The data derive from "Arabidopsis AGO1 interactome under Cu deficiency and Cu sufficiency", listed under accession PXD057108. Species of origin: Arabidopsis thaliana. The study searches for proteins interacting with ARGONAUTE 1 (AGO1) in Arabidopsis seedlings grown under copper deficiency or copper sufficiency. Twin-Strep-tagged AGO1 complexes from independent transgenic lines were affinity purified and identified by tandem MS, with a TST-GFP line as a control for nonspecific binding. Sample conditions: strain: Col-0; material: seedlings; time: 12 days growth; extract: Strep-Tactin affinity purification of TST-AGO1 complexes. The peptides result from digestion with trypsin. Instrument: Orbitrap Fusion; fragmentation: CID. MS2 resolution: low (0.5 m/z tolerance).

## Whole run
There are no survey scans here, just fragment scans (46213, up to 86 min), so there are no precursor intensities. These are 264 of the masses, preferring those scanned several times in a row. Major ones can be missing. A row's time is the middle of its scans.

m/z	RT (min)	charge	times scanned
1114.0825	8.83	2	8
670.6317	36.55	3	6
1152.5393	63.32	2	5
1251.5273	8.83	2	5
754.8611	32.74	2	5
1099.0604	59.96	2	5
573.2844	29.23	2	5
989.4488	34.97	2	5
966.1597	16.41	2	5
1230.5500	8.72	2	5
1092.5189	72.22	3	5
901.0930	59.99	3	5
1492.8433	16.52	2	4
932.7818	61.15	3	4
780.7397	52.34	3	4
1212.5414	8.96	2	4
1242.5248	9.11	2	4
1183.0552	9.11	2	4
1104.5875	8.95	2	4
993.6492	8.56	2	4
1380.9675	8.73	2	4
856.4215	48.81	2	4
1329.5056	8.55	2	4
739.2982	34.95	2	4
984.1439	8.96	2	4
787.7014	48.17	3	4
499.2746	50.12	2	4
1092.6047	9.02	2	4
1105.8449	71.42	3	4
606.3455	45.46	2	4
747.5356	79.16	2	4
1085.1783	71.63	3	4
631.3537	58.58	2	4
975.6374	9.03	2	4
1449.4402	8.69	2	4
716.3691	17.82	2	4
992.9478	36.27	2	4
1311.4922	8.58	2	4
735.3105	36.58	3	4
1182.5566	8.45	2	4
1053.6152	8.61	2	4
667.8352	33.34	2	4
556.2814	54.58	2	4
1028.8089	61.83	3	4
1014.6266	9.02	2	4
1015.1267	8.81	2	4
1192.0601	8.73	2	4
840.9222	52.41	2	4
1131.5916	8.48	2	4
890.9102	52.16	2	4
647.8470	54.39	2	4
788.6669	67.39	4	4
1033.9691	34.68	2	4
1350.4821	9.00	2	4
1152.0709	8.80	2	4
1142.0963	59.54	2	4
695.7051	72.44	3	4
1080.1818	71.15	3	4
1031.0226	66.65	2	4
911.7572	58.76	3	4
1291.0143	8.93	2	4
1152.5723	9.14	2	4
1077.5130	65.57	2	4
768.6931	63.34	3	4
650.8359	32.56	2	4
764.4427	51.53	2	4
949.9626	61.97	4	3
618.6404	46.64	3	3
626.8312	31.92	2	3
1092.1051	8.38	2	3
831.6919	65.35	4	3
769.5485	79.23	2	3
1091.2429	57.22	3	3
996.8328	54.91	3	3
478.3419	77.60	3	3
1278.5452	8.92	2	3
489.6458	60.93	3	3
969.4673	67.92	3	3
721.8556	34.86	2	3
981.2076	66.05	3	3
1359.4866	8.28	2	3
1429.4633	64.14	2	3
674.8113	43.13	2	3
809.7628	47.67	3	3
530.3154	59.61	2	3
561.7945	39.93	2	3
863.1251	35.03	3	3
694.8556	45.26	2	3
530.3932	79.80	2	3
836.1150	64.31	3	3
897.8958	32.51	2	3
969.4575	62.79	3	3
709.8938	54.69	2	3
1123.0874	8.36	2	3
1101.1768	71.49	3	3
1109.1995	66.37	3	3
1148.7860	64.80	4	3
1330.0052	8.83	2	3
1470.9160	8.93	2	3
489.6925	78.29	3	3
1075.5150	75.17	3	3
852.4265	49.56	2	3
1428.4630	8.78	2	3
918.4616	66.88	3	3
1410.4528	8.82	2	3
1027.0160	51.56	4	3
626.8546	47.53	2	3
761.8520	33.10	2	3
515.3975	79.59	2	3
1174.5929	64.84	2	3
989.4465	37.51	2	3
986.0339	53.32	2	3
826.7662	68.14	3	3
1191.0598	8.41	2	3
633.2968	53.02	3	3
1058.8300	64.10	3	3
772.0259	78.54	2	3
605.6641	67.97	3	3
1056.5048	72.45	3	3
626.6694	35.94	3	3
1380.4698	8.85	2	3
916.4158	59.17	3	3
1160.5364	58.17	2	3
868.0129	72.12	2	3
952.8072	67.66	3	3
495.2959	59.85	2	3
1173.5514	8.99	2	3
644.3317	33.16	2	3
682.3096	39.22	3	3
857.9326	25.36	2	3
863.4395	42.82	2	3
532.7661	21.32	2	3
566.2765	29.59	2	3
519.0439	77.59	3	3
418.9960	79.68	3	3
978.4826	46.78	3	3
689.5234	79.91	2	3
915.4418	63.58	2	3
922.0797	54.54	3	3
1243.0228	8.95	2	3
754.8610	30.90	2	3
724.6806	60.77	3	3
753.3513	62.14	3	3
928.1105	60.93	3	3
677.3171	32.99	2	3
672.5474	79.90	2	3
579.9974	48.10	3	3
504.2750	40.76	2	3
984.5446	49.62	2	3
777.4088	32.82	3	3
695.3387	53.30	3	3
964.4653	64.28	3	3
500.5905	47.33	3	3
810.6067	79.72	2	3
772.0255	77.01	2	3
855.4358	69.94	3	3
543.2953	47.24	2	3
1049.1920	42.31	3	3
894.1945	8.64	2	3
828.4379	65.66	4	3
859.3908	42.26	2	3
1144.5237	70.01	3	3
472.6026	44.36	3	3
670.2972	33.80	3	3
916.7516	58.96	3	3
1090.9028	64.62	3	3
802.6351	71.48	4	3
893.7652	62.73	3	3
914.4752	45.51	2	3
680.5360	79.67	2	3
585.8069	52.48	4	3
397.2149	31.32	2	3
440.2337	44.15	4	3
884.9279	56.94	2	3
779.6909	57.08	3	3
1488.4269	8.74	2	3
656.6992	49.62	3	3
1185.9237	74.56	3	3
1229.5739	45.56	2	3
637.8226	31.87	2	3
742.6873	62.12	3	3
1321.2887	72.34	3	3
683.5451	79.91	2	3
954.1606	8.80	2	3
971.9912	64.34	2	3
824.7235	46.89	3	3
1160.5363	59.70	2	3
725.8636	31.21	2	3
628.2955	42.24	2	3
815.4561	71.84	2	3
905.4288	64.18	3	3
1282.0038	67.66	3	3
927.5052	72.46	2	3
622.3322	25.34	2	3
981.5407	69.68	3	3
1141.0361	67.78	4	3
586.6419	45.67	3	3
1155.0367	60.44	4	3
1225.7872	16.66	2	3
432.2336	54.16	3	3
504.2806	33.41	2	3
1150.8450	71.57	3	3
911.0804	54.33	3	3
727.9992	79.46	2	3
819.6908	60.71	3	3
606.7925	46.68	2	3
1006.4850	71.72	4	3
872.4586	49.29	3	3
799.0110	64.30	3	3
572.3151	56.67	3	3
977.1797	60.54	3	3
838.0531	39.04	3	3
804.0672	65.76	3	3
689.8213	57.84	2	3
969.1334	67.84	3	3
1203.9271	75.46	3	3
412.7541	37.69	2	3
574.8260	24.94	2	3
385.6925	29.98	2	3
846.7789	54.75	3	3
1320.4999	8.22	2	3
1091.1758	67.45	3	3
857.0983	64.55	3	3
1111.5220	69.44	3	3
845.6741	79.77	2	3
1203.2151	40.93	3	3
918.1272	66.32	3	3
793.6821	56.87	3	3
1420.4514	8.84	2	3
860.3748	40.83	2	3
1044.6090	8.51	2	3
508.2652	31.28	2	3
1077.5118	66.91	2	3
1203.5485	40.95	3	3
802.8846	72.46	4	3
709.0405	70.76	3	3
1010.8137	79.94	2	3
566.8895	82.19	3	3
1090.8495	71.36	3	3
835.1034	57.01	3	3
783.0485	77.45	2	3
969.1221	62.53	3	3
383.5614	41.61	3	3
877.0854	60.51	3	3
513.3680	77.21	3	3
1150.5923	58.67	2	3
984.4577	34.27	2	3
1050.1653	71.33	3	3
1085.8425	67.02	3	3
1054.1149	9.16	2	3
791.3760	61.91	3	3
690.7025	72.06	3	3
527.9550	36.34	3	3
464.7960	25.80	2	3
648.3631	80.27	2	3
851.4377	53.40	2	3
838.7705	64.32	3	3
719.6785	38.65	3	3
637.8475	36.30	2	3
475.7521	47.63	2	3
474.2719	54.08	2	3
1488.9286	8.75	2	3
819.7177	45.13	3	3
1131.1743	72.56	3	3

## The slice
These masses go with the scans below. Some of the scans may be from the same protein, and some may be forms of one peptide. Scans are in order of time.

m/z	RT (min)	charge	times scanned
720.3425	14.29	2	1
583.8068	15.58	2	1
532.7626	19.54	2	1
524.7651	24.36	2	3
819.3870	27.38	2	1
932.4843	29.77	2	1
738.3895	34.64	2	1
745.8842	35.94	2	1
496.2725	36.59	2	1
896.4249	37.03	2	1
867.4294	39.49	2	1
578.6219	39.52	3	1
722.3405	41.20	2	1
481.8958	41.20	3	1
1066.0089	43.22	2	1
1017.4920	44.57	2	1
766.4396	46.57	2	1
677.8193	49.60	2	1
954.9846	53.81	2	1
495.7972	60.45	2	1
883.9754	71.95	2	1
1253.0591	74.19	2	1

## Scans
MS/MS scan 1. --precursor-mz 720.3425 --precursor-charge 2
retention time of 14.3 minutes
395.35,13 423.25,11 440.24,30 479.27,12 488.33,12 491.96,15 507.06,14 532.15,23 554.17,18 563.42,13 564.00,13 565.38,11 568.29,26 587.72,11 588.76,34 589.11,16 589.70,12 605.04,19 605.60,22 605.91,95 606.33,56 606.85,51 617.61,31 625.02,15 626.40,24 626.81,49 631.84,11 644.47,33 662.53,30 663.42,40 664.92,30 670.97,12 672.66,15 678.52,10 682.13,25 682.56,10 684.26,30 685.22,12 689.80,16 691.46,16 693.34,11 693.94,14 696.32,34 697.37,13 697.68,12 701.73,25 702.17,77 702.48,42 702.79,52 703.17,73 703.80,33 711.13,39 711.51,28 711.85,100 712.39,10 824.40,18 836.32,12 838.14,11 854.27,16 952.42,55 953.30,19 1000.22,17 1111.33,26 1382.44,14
Annotated peaks: 440.24 is y(3) +QHR | 568.29 is y(4) +Q | 696.32 is y(5) +Q | 824.40 is y(6) +Q | 952.42 is y(7) +Q | 626.40 is y(10)^2 +GNQ | 488.33 is b(5) | 423.25 is y(3)-17 | 854.27 is b(8)-18 | 711.13 is prec-18^2 | 697.37 is y(5)+i | 953.30 is y(7)+i
Top hit: STGNQQQQQQHR
Conf.: 0.99
Source protein: Eukaryotic translation initiation factor 4G (EIF4G, Q76E23)

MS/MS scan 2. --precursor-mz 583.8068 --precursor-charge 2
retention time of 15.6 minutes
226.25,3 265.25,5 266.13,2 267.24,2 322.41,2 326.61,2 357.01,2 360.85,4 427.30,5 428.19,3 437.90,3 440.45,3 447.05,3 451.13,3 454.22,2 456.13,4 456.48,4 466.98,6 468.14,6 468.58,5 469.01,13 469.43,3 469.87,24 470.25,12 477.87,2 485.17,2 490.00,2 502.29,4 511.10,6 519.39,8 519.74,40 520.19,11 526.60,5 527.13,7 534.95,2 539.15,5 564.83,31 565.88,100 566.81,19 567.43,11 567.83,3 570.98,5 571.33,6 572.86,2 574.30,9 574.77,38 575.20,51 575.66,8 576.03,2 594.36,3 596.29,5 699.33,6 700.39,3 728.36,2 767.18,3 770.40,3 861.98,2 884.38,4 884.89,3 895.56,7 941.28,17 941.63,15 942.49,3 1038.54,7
Annotated peaks: 571.33 is y(6) | 699.33 is y(7) +Q | 770.40 is y(8) +A | 884.38 is y(9) +N | 941.28 is y(10) +G | 1038.54 is y(11) +P | 519.74 is y(11)^2 | 226.25 is b(2) +KP | 596.29 is b(6) | 895.56 is b(10) | 265.25 is b(3)-18 | 451.13 is b(5)-17 | 575.20 is prec-18^2 | 700.39 is y(7)+i
Top hit: KPGNAQGGGQPR
Conf.: 0.99
Source protein: Eukaryotic translation initiation factor 4G (EIF4G, Q76E23)

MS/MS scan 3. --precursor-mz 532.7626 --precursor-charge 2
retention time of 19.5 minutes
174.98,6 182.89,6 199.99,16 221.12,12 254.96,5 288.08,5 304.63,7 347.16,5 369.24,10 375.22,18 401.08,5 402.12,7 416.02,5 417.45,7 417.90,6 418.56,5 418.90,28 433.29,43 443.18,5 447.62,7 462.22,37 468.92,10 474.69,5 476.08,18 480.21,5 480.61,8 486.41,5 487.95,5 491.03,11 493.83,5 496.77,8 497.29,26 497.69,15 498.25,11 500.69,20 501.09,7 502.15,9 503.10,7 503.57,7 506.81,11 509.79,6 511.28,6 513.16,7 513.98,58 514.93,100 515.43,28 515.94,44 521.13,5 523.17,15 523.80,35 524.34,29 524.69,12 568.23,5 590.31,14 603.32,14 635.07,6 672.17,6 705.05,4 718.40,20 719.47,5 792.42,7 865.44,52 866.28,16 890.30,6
Annotated peaks: 174.98 is y(1) +R | 288.08 is y(2) +L | 375.22 is y(3) +S | 462.22 is y(4) +S | 590.31 is y(5) +Q | 718.40 is y(6) +Q | 865.44 is y(7) +M(+15.99) | 433.29 is y(7)^2 | 497.29 is y(8)^2 +Q | 199.99 is b(2) +AQ | 347.16 is b(3) +M(+15.99) | 603.32 is b(5) +QQ | 890.30 is b(8) +SSL | 672.17 is b(6)-18 | 523.80 is prec-18^2 | 719.47 is y(6)+i | 866.28 is y(7)+i
Top hit: AQM(+15.99)QQSSLR
Conf.: 0.99
Source protein: Eukaryotic translation initiation factor 4G (EIF4G, Q76E23)

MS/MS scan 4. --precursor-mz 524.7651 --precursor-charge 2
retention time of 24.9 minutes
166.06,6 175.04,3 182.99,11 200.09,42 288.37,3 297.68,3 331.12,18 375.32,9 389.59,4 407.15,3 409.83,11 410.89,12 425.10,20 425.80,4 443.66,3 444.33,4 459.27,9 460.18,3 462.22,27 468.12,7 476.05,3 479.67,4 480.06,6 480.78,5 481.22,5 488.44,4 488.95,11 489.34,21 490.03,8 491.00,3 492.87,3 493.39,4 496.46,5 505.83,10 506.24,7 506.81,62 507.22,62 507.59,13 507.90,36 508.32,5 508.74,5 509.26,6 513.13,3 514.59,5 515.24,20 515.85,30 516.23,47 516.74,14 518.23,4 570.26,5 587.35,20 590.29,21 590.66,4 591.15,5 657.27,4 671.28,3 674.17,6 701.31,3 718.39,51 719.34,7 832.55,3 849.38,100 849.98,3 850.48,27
Relative to scan 3, this peptide measures about 16.00 Da lighter. Shared peaks include scan 3's b(2), y(1), y(3), y(4), y(5) and y(6). Shifted by that mass, divided by the ion's charge: scan 3's b(3) to 331.12, b(5) to 587.35, y(7) to 849.38, y(8)^2 to 489.34.
Annotated peaks: 175.04 is y(1) +R | 375.32 is y(3) +SL | 462.22 is y(4) +S | 590.29 is y(5) +Q | 718.39 is y(6) +Q | 849.38 is y(7) +M | 489.34 is y(8)^2 +Q | 200.09 is b(2) +AQ | 331.12 is b(3) +M | 459.27 is b(4) +Q | 587.35 is b(5) +Q | 444.33 is y(4)-18 | 701.31 is y(6)-17 | 182.99 is b(2)-17 | 570.26 is b(5)-17 | 657.27 is b(6)-17 | 516.23 is prec-18^2 | 460.18 is b(4)+i | 719.34 is y(6)+i
Top hit: AQMQQSSLR
Conf.: 0.99
Source protein: Eukaryotic translation initiation factor 4G (EIF4G, Q76E23)

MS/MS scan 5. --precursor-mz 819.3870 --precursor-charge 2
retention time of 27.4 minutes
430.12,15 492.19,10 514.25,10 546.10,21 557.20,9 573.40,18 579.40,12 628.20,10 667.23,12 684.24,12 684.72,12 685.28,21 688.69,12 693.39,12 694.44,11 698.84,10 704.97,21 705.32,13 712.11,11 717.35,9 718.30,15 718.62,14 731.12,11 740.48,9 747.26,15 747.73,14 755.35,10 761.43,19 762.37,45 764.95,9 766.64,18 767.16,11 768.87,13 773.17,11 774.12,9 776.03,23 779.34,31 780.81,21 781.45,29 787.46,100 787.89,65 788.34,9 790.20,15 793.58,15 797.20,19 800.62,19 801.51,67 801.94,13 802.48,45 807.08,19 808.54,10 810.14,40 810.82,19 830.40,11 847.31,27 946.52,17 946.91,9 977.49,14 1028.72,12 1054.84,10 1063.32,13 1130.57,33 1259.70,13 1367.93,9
Annotated peaks: 718.30 is y(7) | 847.31 is y(8) +E | 946.52 is y(9) +V | 1130.57 is y(11) +AI | 1259.70 is y(12) +E | 977.49 is b(9) | 810.14 is prec-18^2
Top hit: M(+15.99)C(+57.02)AEAIVEGSQNGKK
Conf.: 0.90
Source protein: Geranylgeranyl diphosphate reductase, chloroplastic (CHLP, Q9CA67)

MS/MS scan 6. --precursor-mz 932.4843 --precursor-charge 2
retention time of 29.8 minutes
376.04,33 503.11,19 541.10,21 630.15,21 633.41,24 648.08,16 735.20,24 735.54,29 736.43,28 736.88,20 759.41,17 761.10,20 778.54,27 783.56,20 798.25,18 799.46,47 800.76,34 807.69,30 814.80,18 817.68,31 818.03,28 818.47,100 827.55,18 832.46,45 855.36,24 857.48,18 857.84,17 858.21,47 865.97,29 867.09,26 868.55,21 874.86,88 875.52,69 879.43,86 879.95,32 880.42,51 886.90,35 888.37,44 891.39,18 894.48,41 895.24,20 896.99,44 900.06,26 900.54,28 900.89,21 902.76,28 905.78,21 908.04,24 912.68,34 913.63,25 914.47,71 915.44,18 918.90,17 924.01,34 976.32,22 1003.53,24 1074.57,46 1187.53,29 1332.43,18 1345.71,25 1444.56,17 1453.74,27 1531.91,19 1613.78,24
Annotated peaks: 630.15 is y(5) | 759.41 is y(6) +E | 888.37 is y(7) +E | 1003.53 is y(8) +D | 1074.57 is y(9) +A | 1187.53 is y(10) +I | 1345.71 is y(12) +GT | 1444.56 is y(13) +V | 868.55 is y(15)^2 +YQ | 976.32 is b(9)
Top hit: KYQVGTIADEEQAKQR
Conf.: 0.90
Source protein: Eukaryotic translation initiation factor 4G (EIF4G, Q76E23)

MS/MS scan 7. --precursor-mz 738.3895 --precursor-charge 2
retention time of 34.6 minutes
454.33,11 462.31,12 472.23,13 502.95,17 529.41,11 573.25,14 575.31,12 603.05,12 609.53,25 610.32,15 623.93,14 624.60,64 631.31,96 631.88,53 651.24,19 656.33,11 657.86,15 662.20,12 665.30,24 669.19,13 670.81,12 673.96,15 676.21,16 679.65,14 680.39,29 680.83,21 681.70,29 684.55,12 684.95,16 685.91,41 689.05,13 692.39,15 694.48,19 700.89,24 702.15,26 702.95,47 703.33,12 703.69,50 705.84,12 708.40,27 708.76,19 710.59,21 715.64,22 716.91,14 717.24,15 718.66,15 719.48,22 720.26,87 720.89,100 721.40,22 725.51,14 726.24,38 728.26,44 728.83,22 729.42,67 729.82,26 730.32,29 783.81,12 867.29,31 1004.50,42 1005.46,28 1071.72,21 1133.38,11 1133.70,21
Annotated peaks: 462.31 is y(4) | 575.31 is y(5) +I | 867.29 is y(7) +EY | 1004.50 is y(8) +H | 502.95 is y(8)^2 | 1133.70 is y(9) +E | 631.31 is y(10)^2 +K | 472.23 is b(4) | 1071.72 is b(9) | 454.33 is b(4)-18 | 729.42 is prec-18^2 | 1005.46 is y(8)+i
Top hit: TLKEHEYIGMVR
Conf.: 0.99
Source protein: Geranylgeranyl diphosphate reductase, chloroplastic (CHLP, Q9CA67)

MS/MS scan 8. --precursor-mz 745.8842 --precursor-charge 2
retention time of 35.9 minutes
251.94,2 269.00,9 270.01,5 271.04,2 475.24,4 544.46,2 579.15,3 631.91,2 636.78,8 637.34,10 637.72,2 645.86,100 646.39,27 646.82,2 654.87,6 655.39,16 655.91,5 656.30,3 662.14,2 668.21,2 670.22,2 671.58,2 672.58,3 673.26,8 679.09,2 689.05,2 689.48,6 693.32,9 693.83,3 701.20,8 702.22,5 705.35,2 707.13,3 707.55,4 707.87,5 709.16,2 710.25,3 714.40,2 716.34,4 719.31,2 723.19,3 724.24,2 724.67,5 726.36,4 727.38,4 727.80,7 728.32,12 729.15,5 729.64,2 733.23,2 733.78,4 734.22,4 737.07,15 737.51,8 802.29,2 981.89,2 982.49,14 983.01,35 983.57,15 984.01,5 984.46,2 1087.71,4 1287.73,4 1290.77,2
Annotated peaks: 475.24 is y(4) | 1290.77 is y(11) | 645.86 is y(11)^2 | 802.29 is b(7) | 1287.73 is b(11) | 673.26 is b(12)^2 +G | 637.34 is y(11)-18^2 or y(11)-17^2 | 737.07 is prec-18^2
Top hit: AEPNYNLTIRDGK
Conf.: 0.99
Source protein: Ricin B-like lectin EULS3 (EULS3, Q945P1)

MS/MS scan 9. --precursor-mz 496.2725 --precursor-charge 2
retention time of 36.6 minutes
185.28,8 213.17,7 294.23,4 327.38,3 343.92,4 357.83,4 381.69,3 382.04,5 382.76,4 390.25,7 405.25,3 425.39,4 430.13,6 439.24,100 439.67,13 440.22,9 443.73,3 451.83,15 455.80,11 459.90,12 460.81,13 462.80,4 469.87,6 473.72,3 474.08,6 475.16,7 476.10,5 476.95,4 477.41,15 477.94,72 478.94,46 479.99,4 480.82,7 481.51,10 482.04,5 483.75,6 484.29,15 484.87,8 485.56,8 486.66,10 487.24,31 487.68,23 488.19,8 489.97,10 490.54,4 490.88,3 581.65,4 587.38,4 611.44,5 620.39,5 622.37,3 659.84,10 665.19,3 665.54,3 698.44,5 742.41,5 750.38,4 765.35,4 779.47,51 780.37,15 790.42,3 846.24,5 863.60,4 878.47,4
Annotated peaks: 294.23 is y(2) +FK | 779.47 is y(6) | 878.47 is y(7) +V | 439.67 is y(7)^2 | 213.17 is b(2) +IV | 327.38 is b(3) +N | 698.44 is b(6) +SFH | 185.28 is a(2) | 487.24 is prec-18^2 | 780.37 is y(6)+i
Top hit: IVNSFHFK
Conf.: 0.90
Source protein: Aldehyde dehydrogenase family 3 member I1, chloroplastic (ALDH3I1, Q8W033)

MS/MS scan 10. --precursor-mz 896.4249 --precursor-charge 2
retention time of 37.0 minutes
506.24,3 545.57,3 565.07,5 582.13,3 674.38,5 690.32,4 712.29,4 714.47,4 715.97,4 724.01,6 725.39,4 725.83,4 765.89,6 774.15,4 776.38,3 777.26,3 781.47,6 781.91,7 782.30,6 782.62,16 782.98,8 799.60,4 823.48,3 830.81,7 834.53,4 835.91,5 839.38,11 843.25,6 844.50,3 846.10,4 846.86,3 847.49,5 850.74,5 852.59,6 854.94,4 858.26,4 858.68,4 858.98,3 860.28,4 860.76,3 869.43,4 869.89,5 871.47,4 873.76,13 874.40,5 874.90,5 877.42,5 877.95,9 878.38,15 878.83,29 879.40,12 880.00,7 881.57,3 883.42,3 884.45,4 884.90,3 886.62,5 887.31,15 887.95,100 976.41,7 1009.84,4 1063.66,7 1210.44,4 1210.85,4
Annotated peaks: 976.41 is y(9) | 1210.44 is y(11) +FS | 582.13 is b(6) | 712.29 is b(7)-17 | 887.31 is prec-18^2
Top hit: QTGTGHFSPIGGYNAER
Conf.: 0.90
Source protein: Glutathione gamma-glutamylcysteinyltransferase 1 (PCS1, Q9S7Z3) (or a close relative)

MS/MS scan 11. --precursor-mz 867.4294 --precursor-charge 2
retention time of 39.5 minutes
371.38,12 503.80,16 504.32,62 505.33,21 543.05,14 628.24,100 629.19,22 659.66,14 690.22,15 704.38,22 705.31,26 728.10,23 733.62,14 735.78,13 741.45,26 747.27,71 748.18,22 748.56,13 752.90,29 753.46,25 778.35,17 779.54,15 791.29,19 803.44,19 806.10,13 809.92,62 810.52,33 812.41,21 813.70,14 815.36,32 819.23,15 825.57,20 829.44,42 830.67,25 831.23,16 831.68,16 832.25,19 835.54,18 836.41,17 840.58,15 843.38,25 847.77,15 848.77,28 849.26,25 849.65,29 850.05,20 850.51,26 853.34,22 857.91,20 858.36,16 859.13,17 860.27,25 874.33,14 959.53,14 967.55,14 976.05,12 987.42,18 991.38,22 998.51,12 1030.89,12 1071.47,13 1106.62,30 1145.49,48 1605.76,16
Annotated peaks: 504.32 is y(5) | 690.22 is y(7) +AD | 747.27 is y(8) +G | 860.27 is y(9) +I | 959.53 is y(10) +V | 1145.49 is y(12) +DA | 752.90 is y(15)^2 +MEV | 1605.76 is y(16) +T | 803.44 is y(16)^2 | 704.38 is b(6) | 874.33 is b(8) +AV | 987.42 is b(9) +I | 843.38 is y(9)-17 | 858.36 is prec-18^2 | 505.33 is y(5)+i | 748.18 is y(8)+i
Top hit: KTMEVDAVIGADGANSR
Conf.: 0.99
Source protein: Geranylgeranyl diphosphate reductase, chloroplastic (CHLP, Q9CA67)

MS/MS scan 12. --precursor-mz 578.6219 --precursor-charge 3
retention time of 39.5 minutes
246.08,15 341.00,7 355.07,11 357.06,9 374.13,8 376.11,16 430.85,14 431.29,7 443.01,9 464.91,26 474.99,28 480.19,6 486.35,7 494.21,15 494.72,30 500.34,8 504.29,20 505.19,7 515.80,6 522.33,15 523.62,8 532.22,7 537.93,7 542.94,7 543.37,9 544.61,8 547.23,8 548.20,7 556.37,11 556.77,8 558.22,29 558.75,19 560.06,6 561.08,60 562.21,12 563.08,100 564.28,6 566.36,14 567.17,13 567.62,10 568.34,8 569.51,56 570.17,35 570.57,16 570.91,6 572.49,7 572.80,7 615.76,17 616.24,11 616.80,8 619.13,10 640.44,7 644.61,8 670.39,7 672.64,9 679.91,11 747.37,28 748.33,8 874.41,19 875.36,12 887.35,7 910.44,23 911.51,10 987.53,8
The same neutral mass as scan 11, in a different charge state and at about the same time. The peaks in common include scan 11's b(8), b(9), y(5) and y(8).
Annotated peaks: 376.11 is y(3) +NSR | 504.29 is y(5) +GA | 619.13 is y(6) +D | 747.37 is y(8) +GA | 374.13 is y(8)^2 | 430.85 is y(9)^2 +I | 480.19 is y(10)^2 +V | 515.80 is y(11)^2 +A | 874.41 is b(8) | 987.53 is b(9) +I | 494.72 is b(9)^2 | 558.22 is b(11)^2 +GA | 615.76 is b(12)^2 +D | 644.61 is b(13)^2 +G | 679.91 is b(14)^2 +A | 572.80 is prec-18^3 | 505.19 is y(5)+i | 748.33 is y(8)+i | 875.36 is b(8)+i
Top hit: KTMEVDAVIGADGANSR
Conf.: 0.99
Source protein: Geranylgeranyl diphosphate reductase, chloroplastic (CHLP, Q9CA67)

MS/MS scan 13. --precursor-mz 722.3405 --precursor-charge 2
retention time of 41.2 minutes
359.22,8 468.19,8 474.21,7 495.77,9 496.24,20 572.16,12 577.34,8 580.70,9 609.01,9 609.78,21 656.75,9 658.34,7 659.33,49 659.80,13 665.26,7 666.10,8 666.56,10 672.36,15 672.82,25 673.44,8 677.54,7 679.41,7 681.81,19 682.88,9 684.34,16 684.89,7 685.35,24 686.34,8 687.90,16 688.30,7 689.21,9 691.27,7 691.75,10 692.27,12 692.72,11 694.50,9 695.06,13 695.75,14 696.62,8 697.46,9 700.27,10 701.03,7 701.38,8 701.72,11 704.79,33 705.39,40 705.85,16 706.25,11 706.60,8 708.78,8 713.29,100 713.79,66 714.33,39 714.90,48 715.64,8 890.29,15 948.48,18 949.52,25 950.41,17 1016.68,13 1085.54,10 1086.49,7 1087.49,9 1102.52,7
Annotated peaks: 691.27 is y(6) | 948.48 is y(8) +PC(+57.02) | 1085.54 is y(9) +H | 359.22 is b(4) | 496.24 is b(5) +H | 468.19 is a(5) | 713.29 is prec-18^2 | 1086.49 is y(9)+i
Top hit: DADGHPC(+57.02)FALVNK
Conf.: 0.90
Source protein: Ricin B-like lectin EULS3 (EULS3, Q945P1)

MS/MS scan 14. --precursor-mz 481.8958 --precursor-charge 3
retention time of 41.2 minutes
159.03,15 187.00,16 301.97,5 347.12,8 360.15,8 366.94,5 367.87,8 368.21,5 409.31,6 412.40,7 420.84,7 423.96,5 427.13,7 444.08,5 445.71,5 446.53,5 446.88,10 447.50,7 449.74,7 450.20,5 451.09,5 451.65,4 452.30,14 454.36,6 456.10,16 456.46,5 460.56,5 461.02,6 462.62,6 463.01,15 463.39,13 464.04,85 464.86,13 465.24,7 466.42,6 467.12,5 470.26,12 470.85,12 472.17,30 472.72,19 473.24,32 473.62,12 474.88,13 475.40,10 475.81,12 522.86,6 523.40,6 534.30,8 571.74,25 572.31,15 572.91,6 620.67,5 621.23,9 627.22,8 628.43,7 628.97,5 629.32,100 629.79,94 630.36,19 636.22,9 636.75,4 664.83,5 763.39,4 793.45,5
Annotated peaks: 360.15 is y(3) +VNK | 473.24 is y(4) +L | 474.88 is y(8)^2 | 571.74 is y(10)^2 +GH | 629.32 is y(11)^2 +D | 664.83 is y(12)^2 +A | 187.00 is b(2) +DA | 301.97 is b(3) +D | 159.03 is a(2)
Top hit: DADGHPC(+57.02)FALVNK
Conf.: 0.98
Source protein: Ricin B-like lectin EULS3 (EULS3, Q945P1)

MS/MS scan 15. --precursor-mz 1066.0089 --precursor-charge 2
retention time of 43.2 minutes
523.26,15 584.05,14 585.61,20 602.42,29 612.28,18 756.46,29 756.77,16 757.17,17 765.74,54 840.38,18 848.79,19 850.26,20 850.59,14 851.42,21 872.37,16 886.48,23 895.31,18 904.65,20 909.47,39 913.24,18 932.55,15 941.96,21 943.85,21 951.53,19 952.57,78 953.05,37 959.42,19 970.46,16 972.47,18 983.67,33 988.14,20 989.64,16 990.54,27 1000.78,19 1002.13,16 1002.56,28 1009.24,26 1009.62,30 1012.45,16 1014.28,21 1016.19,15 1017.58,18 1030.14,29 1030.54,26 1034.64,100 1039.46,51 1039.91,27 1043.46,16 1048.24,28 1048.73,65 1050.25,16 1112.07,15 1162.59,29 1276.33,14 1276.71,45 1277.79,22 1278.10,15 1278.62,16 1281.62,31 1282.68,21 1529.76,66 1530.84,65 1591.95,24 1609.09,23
Annotated peaks: 523.26 is y(4) | 850.59 is y(7) +PTE | 1162.59 is y(10) +PTN | 1276.71 is y(12) +GG | 1529.76 is y(15) +PGV | 765.74 is y(15)^2 | 602.42 is b(6) | 756.46 is b(8) +PG | 1281.62 is b(14) | 951.53 is b(11)-18 | 1277.79 is y(12)+i | 1282.68 is b(14)+i | 1530.84 is y(15)+i
Top hit: SQVTGEPGVGGPTNPTESFNR
Conf.: 0.90
Source protein: Eukaryotic translation initiation factor 4G (EIF4G, Q76E23)

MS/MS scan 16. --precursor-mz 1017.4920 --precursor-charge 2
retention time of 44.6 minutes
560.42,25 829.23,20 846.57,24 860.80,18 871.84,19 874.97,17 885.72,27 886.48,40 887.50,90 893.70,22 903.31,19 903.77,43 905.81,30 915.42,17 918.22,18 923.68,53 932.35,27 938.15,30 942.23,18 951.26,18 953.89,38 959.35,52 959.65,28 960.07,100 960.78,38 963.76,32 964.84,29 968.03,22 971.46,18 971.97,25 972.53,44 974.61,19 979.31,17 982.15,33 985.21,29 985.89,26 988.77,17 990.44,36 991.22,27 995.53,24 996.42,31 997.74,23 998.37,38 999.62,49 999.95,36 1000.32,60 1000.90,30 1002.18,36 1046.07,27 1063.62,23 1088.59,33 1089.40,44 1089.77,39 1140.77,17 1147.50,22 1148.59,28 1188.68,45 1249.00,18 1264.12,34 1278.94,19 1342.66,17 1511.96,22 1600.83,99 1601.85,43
Annotated peaks: 560.42 is y(6) | 887.50 is y(9) +PET | 1089.40 is y(11) +SD | 1188.68 is y(12) +V | 1600.83 is y(16) | 846.57 is b(8) | 1147.50 is b(11) +VSD | 829.23 is b(8)-17 | 1601.85 is y(16)+i
Top hit: GQTM(+15.99)PDSLVSDPETATVAAK
Conf.: 0.90
Source protein: Eukaryotic translation initiation factor 4G (EIF4G, Q76E23)

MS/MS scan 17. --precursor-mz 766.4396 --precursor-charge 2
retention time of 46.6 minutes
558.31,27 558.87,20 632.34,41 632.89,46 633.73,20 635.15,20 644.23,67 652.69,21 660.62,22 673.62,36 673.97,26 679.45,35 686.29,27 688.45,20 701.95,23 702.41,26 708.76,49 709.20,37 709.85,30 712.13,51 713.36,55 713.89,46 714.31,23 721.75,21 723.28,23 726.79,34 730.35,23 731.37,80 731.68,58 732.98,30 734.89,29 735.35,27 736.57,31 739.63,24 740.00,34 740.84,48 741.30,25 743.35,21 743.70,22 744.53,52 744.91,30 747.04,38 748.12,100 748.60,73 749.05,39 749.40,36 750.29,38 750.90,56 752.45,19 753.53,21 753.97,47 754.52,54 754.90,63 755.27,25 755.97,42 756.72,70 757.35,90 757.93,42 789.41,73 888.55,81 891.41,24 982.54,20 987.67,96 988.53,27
Annotated peaks: 688.45 is y(6) | 789.41 is y(7) +T | 888.55 is y(8) +V | 987.67 is y(9) +V | 673.62 is y(12)^2 +TEK | 644.23 is b(6) | 743.35 is b(7) +V | 558.31 is y(5)-17 or y(10)^2 | 757.35 is prec-18^2 | 988.53 is y(9)+i
Top hit: SVTEKVVTLTEIGR
Conf.: 0.99
Source protein: Eukaryotic translation initiation factor 4G (EIF4G, Q76E23)

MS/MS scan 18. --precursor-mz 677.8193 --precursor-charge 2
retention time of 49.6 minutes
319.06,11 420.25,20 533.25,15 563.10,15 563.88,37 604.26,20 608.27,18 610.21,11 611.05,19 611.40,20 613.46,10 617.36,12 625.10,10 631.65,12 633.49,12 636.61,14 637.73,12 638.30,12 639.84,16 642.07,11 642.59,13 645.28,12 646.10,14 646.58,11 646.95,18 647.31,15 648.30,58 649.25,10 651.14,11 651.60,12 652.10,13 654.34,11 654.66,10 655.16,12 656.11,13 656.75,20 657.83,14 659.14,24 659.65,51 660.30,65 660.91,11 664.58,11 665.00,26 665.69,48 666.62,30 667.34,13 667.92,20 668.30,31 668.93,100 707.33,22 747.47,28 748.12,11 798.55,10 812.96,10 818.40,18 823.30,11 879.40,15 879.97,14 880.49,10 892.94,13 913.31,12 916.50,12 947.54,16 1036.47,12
Annotated peaks: 319.06 is y(3) +GSR | 420.25 is y(4) +T | 533.25 is y(5) +I | 648.30 is y(6) +D | 747.47 is y(7) +V | 818.40 is y(8) +A | 947.54 is y(9) +E | 604.26 is y(11)^2 +ME | 608.27 is b(5) | 707.33 is b(6) +V | 1036.47 is b(9) +DIT | 668.93 is prec-18^2 | 649.25 is y(6)+i
Top hit: FMEEAVDITGSR
Conf.: 0.99
Source protein: Cytochrome P450 (At1g64940, A0A5S9WSC0)

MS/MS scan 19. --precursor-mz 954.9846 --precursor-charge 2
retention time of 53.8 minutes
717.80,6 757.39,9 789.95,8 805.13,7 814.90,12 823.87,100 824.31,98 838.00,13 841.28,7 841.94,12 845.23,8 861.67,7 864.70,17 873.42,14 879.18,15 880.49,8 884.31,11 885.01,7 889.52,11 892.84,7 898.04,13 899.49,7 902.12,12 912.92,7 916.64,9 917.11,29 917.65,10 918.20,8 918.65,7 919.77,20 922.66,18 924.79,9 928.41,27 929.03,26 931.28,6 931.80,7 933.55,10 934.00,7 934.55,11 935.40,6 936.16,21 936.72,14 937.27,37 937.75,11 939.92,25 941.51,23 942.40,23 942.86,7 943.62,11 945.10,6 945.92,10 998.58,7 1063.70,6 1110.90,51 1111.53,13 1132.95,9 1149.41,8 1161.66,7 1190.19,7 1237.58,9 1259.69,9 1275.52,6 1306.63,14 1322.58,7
Annotated peaks: 1306.63 is y(11) | 823.87 is y(14)^2 +PDK | 1259.69 is b(11) | 942.40 is b(8)-18 | 945.92 is prec-18^2
Top hit: YVPDKLDESVLWTESK
Conf.: 0.90
Source protein: Ricin B-like lectin EULS3 (EULS3, Q945P1)

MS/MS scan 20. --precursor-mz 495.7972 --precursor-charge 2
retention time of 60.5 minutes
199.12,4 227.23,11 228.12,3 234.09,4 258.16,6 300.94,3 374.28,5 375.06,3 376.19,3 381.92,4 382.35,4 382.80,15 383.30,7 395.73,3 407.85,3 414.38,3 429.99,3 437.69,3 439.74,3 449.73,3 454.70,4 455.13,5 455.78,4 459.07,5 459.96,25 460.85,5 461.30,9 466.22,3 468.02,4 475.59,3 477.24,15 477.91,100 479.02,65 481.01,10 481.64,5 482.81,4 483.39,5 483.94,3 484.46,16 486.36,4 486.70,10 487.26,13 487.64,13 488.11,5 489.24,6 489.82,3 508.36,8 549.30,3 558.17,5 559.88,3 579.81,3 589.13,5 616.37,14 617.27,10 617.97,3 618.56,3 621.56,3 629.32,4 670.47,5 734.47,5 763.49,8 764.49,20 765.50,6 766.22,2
Annotated peaks: none
Top hit: unassigned

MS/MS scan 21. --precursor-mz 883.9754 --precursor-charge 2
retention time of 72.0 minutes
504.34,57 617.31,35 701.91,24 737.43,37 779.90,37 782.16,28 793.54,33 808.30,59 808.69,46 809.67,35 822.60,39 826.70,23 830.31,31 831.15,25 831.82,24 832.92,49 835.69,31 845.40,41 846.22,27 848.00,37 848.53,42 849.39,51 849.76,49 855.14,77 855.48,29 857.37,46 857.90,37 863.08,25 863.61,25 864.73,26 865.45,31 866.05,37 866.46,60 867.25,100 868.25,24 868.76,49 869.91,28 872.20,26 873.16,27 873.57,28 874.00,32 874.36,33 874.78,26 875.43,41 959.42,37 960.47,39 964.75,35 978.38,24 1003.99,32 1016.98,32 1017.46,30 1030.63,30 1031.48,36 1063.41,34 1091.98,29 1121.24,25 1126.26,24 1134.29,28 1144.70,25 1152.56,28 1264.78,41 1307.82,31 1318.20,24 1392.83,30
Annotated peaks: 504.34 is y(4) | 617.31 is y(5) +L | 845.40 is y(7) +DI | 959.42 is y(8) +N | 1030.63 is y(9) +A | 737.43 is b(6) | 808.30 is b(7) +A | 846.22 is y(7)+i
Top hit: LAYLYLANDILQNSR
Conf.: 0.90
Source protein: At3g26990 (At3g26990, Q66GK1)

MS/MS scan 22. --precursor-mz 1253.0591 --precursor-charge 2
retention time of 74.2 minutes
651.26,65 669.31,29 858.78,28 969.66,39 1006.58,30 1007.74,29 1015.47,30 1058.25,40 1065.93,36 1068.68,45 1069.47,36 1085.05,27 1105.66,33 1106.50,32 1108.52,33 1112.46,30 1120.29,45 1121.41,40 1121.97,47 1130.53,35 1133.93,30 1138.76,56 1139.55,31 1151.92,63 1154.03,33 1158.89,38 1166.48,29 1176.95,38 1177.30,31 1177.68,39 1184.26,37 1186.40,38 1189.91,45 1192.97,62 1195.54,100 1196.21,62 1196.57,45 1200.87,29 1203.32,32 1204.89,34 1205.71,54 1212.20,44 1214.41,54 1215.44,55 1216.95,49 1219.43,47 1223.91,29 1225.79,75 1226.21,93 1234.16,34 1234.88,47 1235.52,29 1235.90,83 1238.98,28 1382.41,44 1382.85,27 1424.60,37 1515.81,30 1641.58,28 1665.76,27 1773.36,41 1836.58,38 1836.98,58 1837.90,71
Annotated peaks: 1006.58 is y(8) | 1120.29 is y(9) +N | 1235.52 is y(10) +D | 1382.41 is y(11) +F | 1836.98 is y(15) | 969.66 is y(16)^2 +T | 1121.97 is y(19)^2 +SFA | 1195.54 is y(20)^2 +F | 669.31 is b(6) | 651.26 is b(6)-18 | 1121.41 is y(9)+i | 1837.90 is y(15)+i
Top hit: DFSFATPDEIFDNPDDVELYR
Conf.: 0.90
Source protein: hypothetical protein (AXX17_At5g01860, A0A178UEN5)

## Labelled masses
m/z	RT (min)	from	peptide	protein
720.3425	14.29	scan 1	STGNQQQQQQHR	EIF4G
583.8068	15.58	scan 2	KPGNAQGGGQPR	EIF4G
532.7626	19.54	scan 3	AQM(+15.99)QQSSLR	EIF4G
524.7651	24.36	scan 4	AQMQQSSLR	EIF4G
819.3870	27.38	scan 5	M(+15.99)C(+57.02)AEAIVEGSQNGKK	CHLP
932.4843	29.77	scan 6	KYQVGTIADEEQAKQR	EIF4G
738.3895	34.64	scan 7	TLKEHEYIGMVR	CHLP
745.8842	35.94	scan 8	AEPNYNLTIRDGK	EULS3
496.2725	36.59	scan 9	IVNSFHFK	ALDH3I1
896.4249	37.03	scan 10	QTGTGHFSPIGGYNAER	PCS1 (or a close relative)
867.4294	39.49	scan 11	KTMEVDAVIGADGANSR	CHLP
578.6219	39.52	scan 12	KTMEVDAVIGADGANSR	CHLP
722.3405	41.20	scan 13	DADGHPC(+57.02)FALVNK	EULS3
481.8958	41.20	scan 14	DADGHPC(+57.02)FALVNK	EULS3
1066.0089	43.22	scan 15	SQVTGEPGVGGPTNPTESFNR	EIF4G
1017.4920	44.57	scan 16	GQTM(+15.99)PDSLVSDPETATVAAK	EIF4G
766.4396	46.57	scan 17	SVTEKVVTLTEIGR	EIF4G
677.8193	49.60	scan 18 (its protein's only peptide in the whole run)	FMEEAVDITGSR	Cytochrome P450 (A0A5S9WSC0) (rests on one peptide)
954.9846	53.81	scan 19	YVPDKLDESVLWTESK	EULS3
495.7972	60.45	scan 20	unknown	-
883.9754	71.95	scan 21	LAYLYLANDILQNSR	At3g26990 (Q66GK1)
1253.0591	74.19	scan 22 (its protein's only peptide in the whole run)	DFSFATPDEIFDNPDDVELYR	hypothetical protein (A0A178UEN5) (rests on one peptide)

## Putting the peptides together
- Scans 1, 2, 3, 4, 6, 15, 16 and 17: 7 peptides of Eukaryotic translation initiation factor 4G (EIF4G, Q76E23). These scans cover residues 21-32, 69-80, 102-122, 191-199, 641-660, 1082-1097 and 1647-1660 of its 1727 residues.
- Scans 5, 7, 11 and 12: 3 peptides of Geranylgeranyl diphosphate reductase, chloroplastic (CHLP, Q9CA67). These scans cover residues 135-146, 201-217 and 355-369 of its 467 residues.
- Scans 8, 13, 14 and 19: 3 peptides of Ricin B-like lectin EULS3 (EULS3, Q945P1). These scans cover residues 175-187, 214-226 and 247-262 of its 317 residues.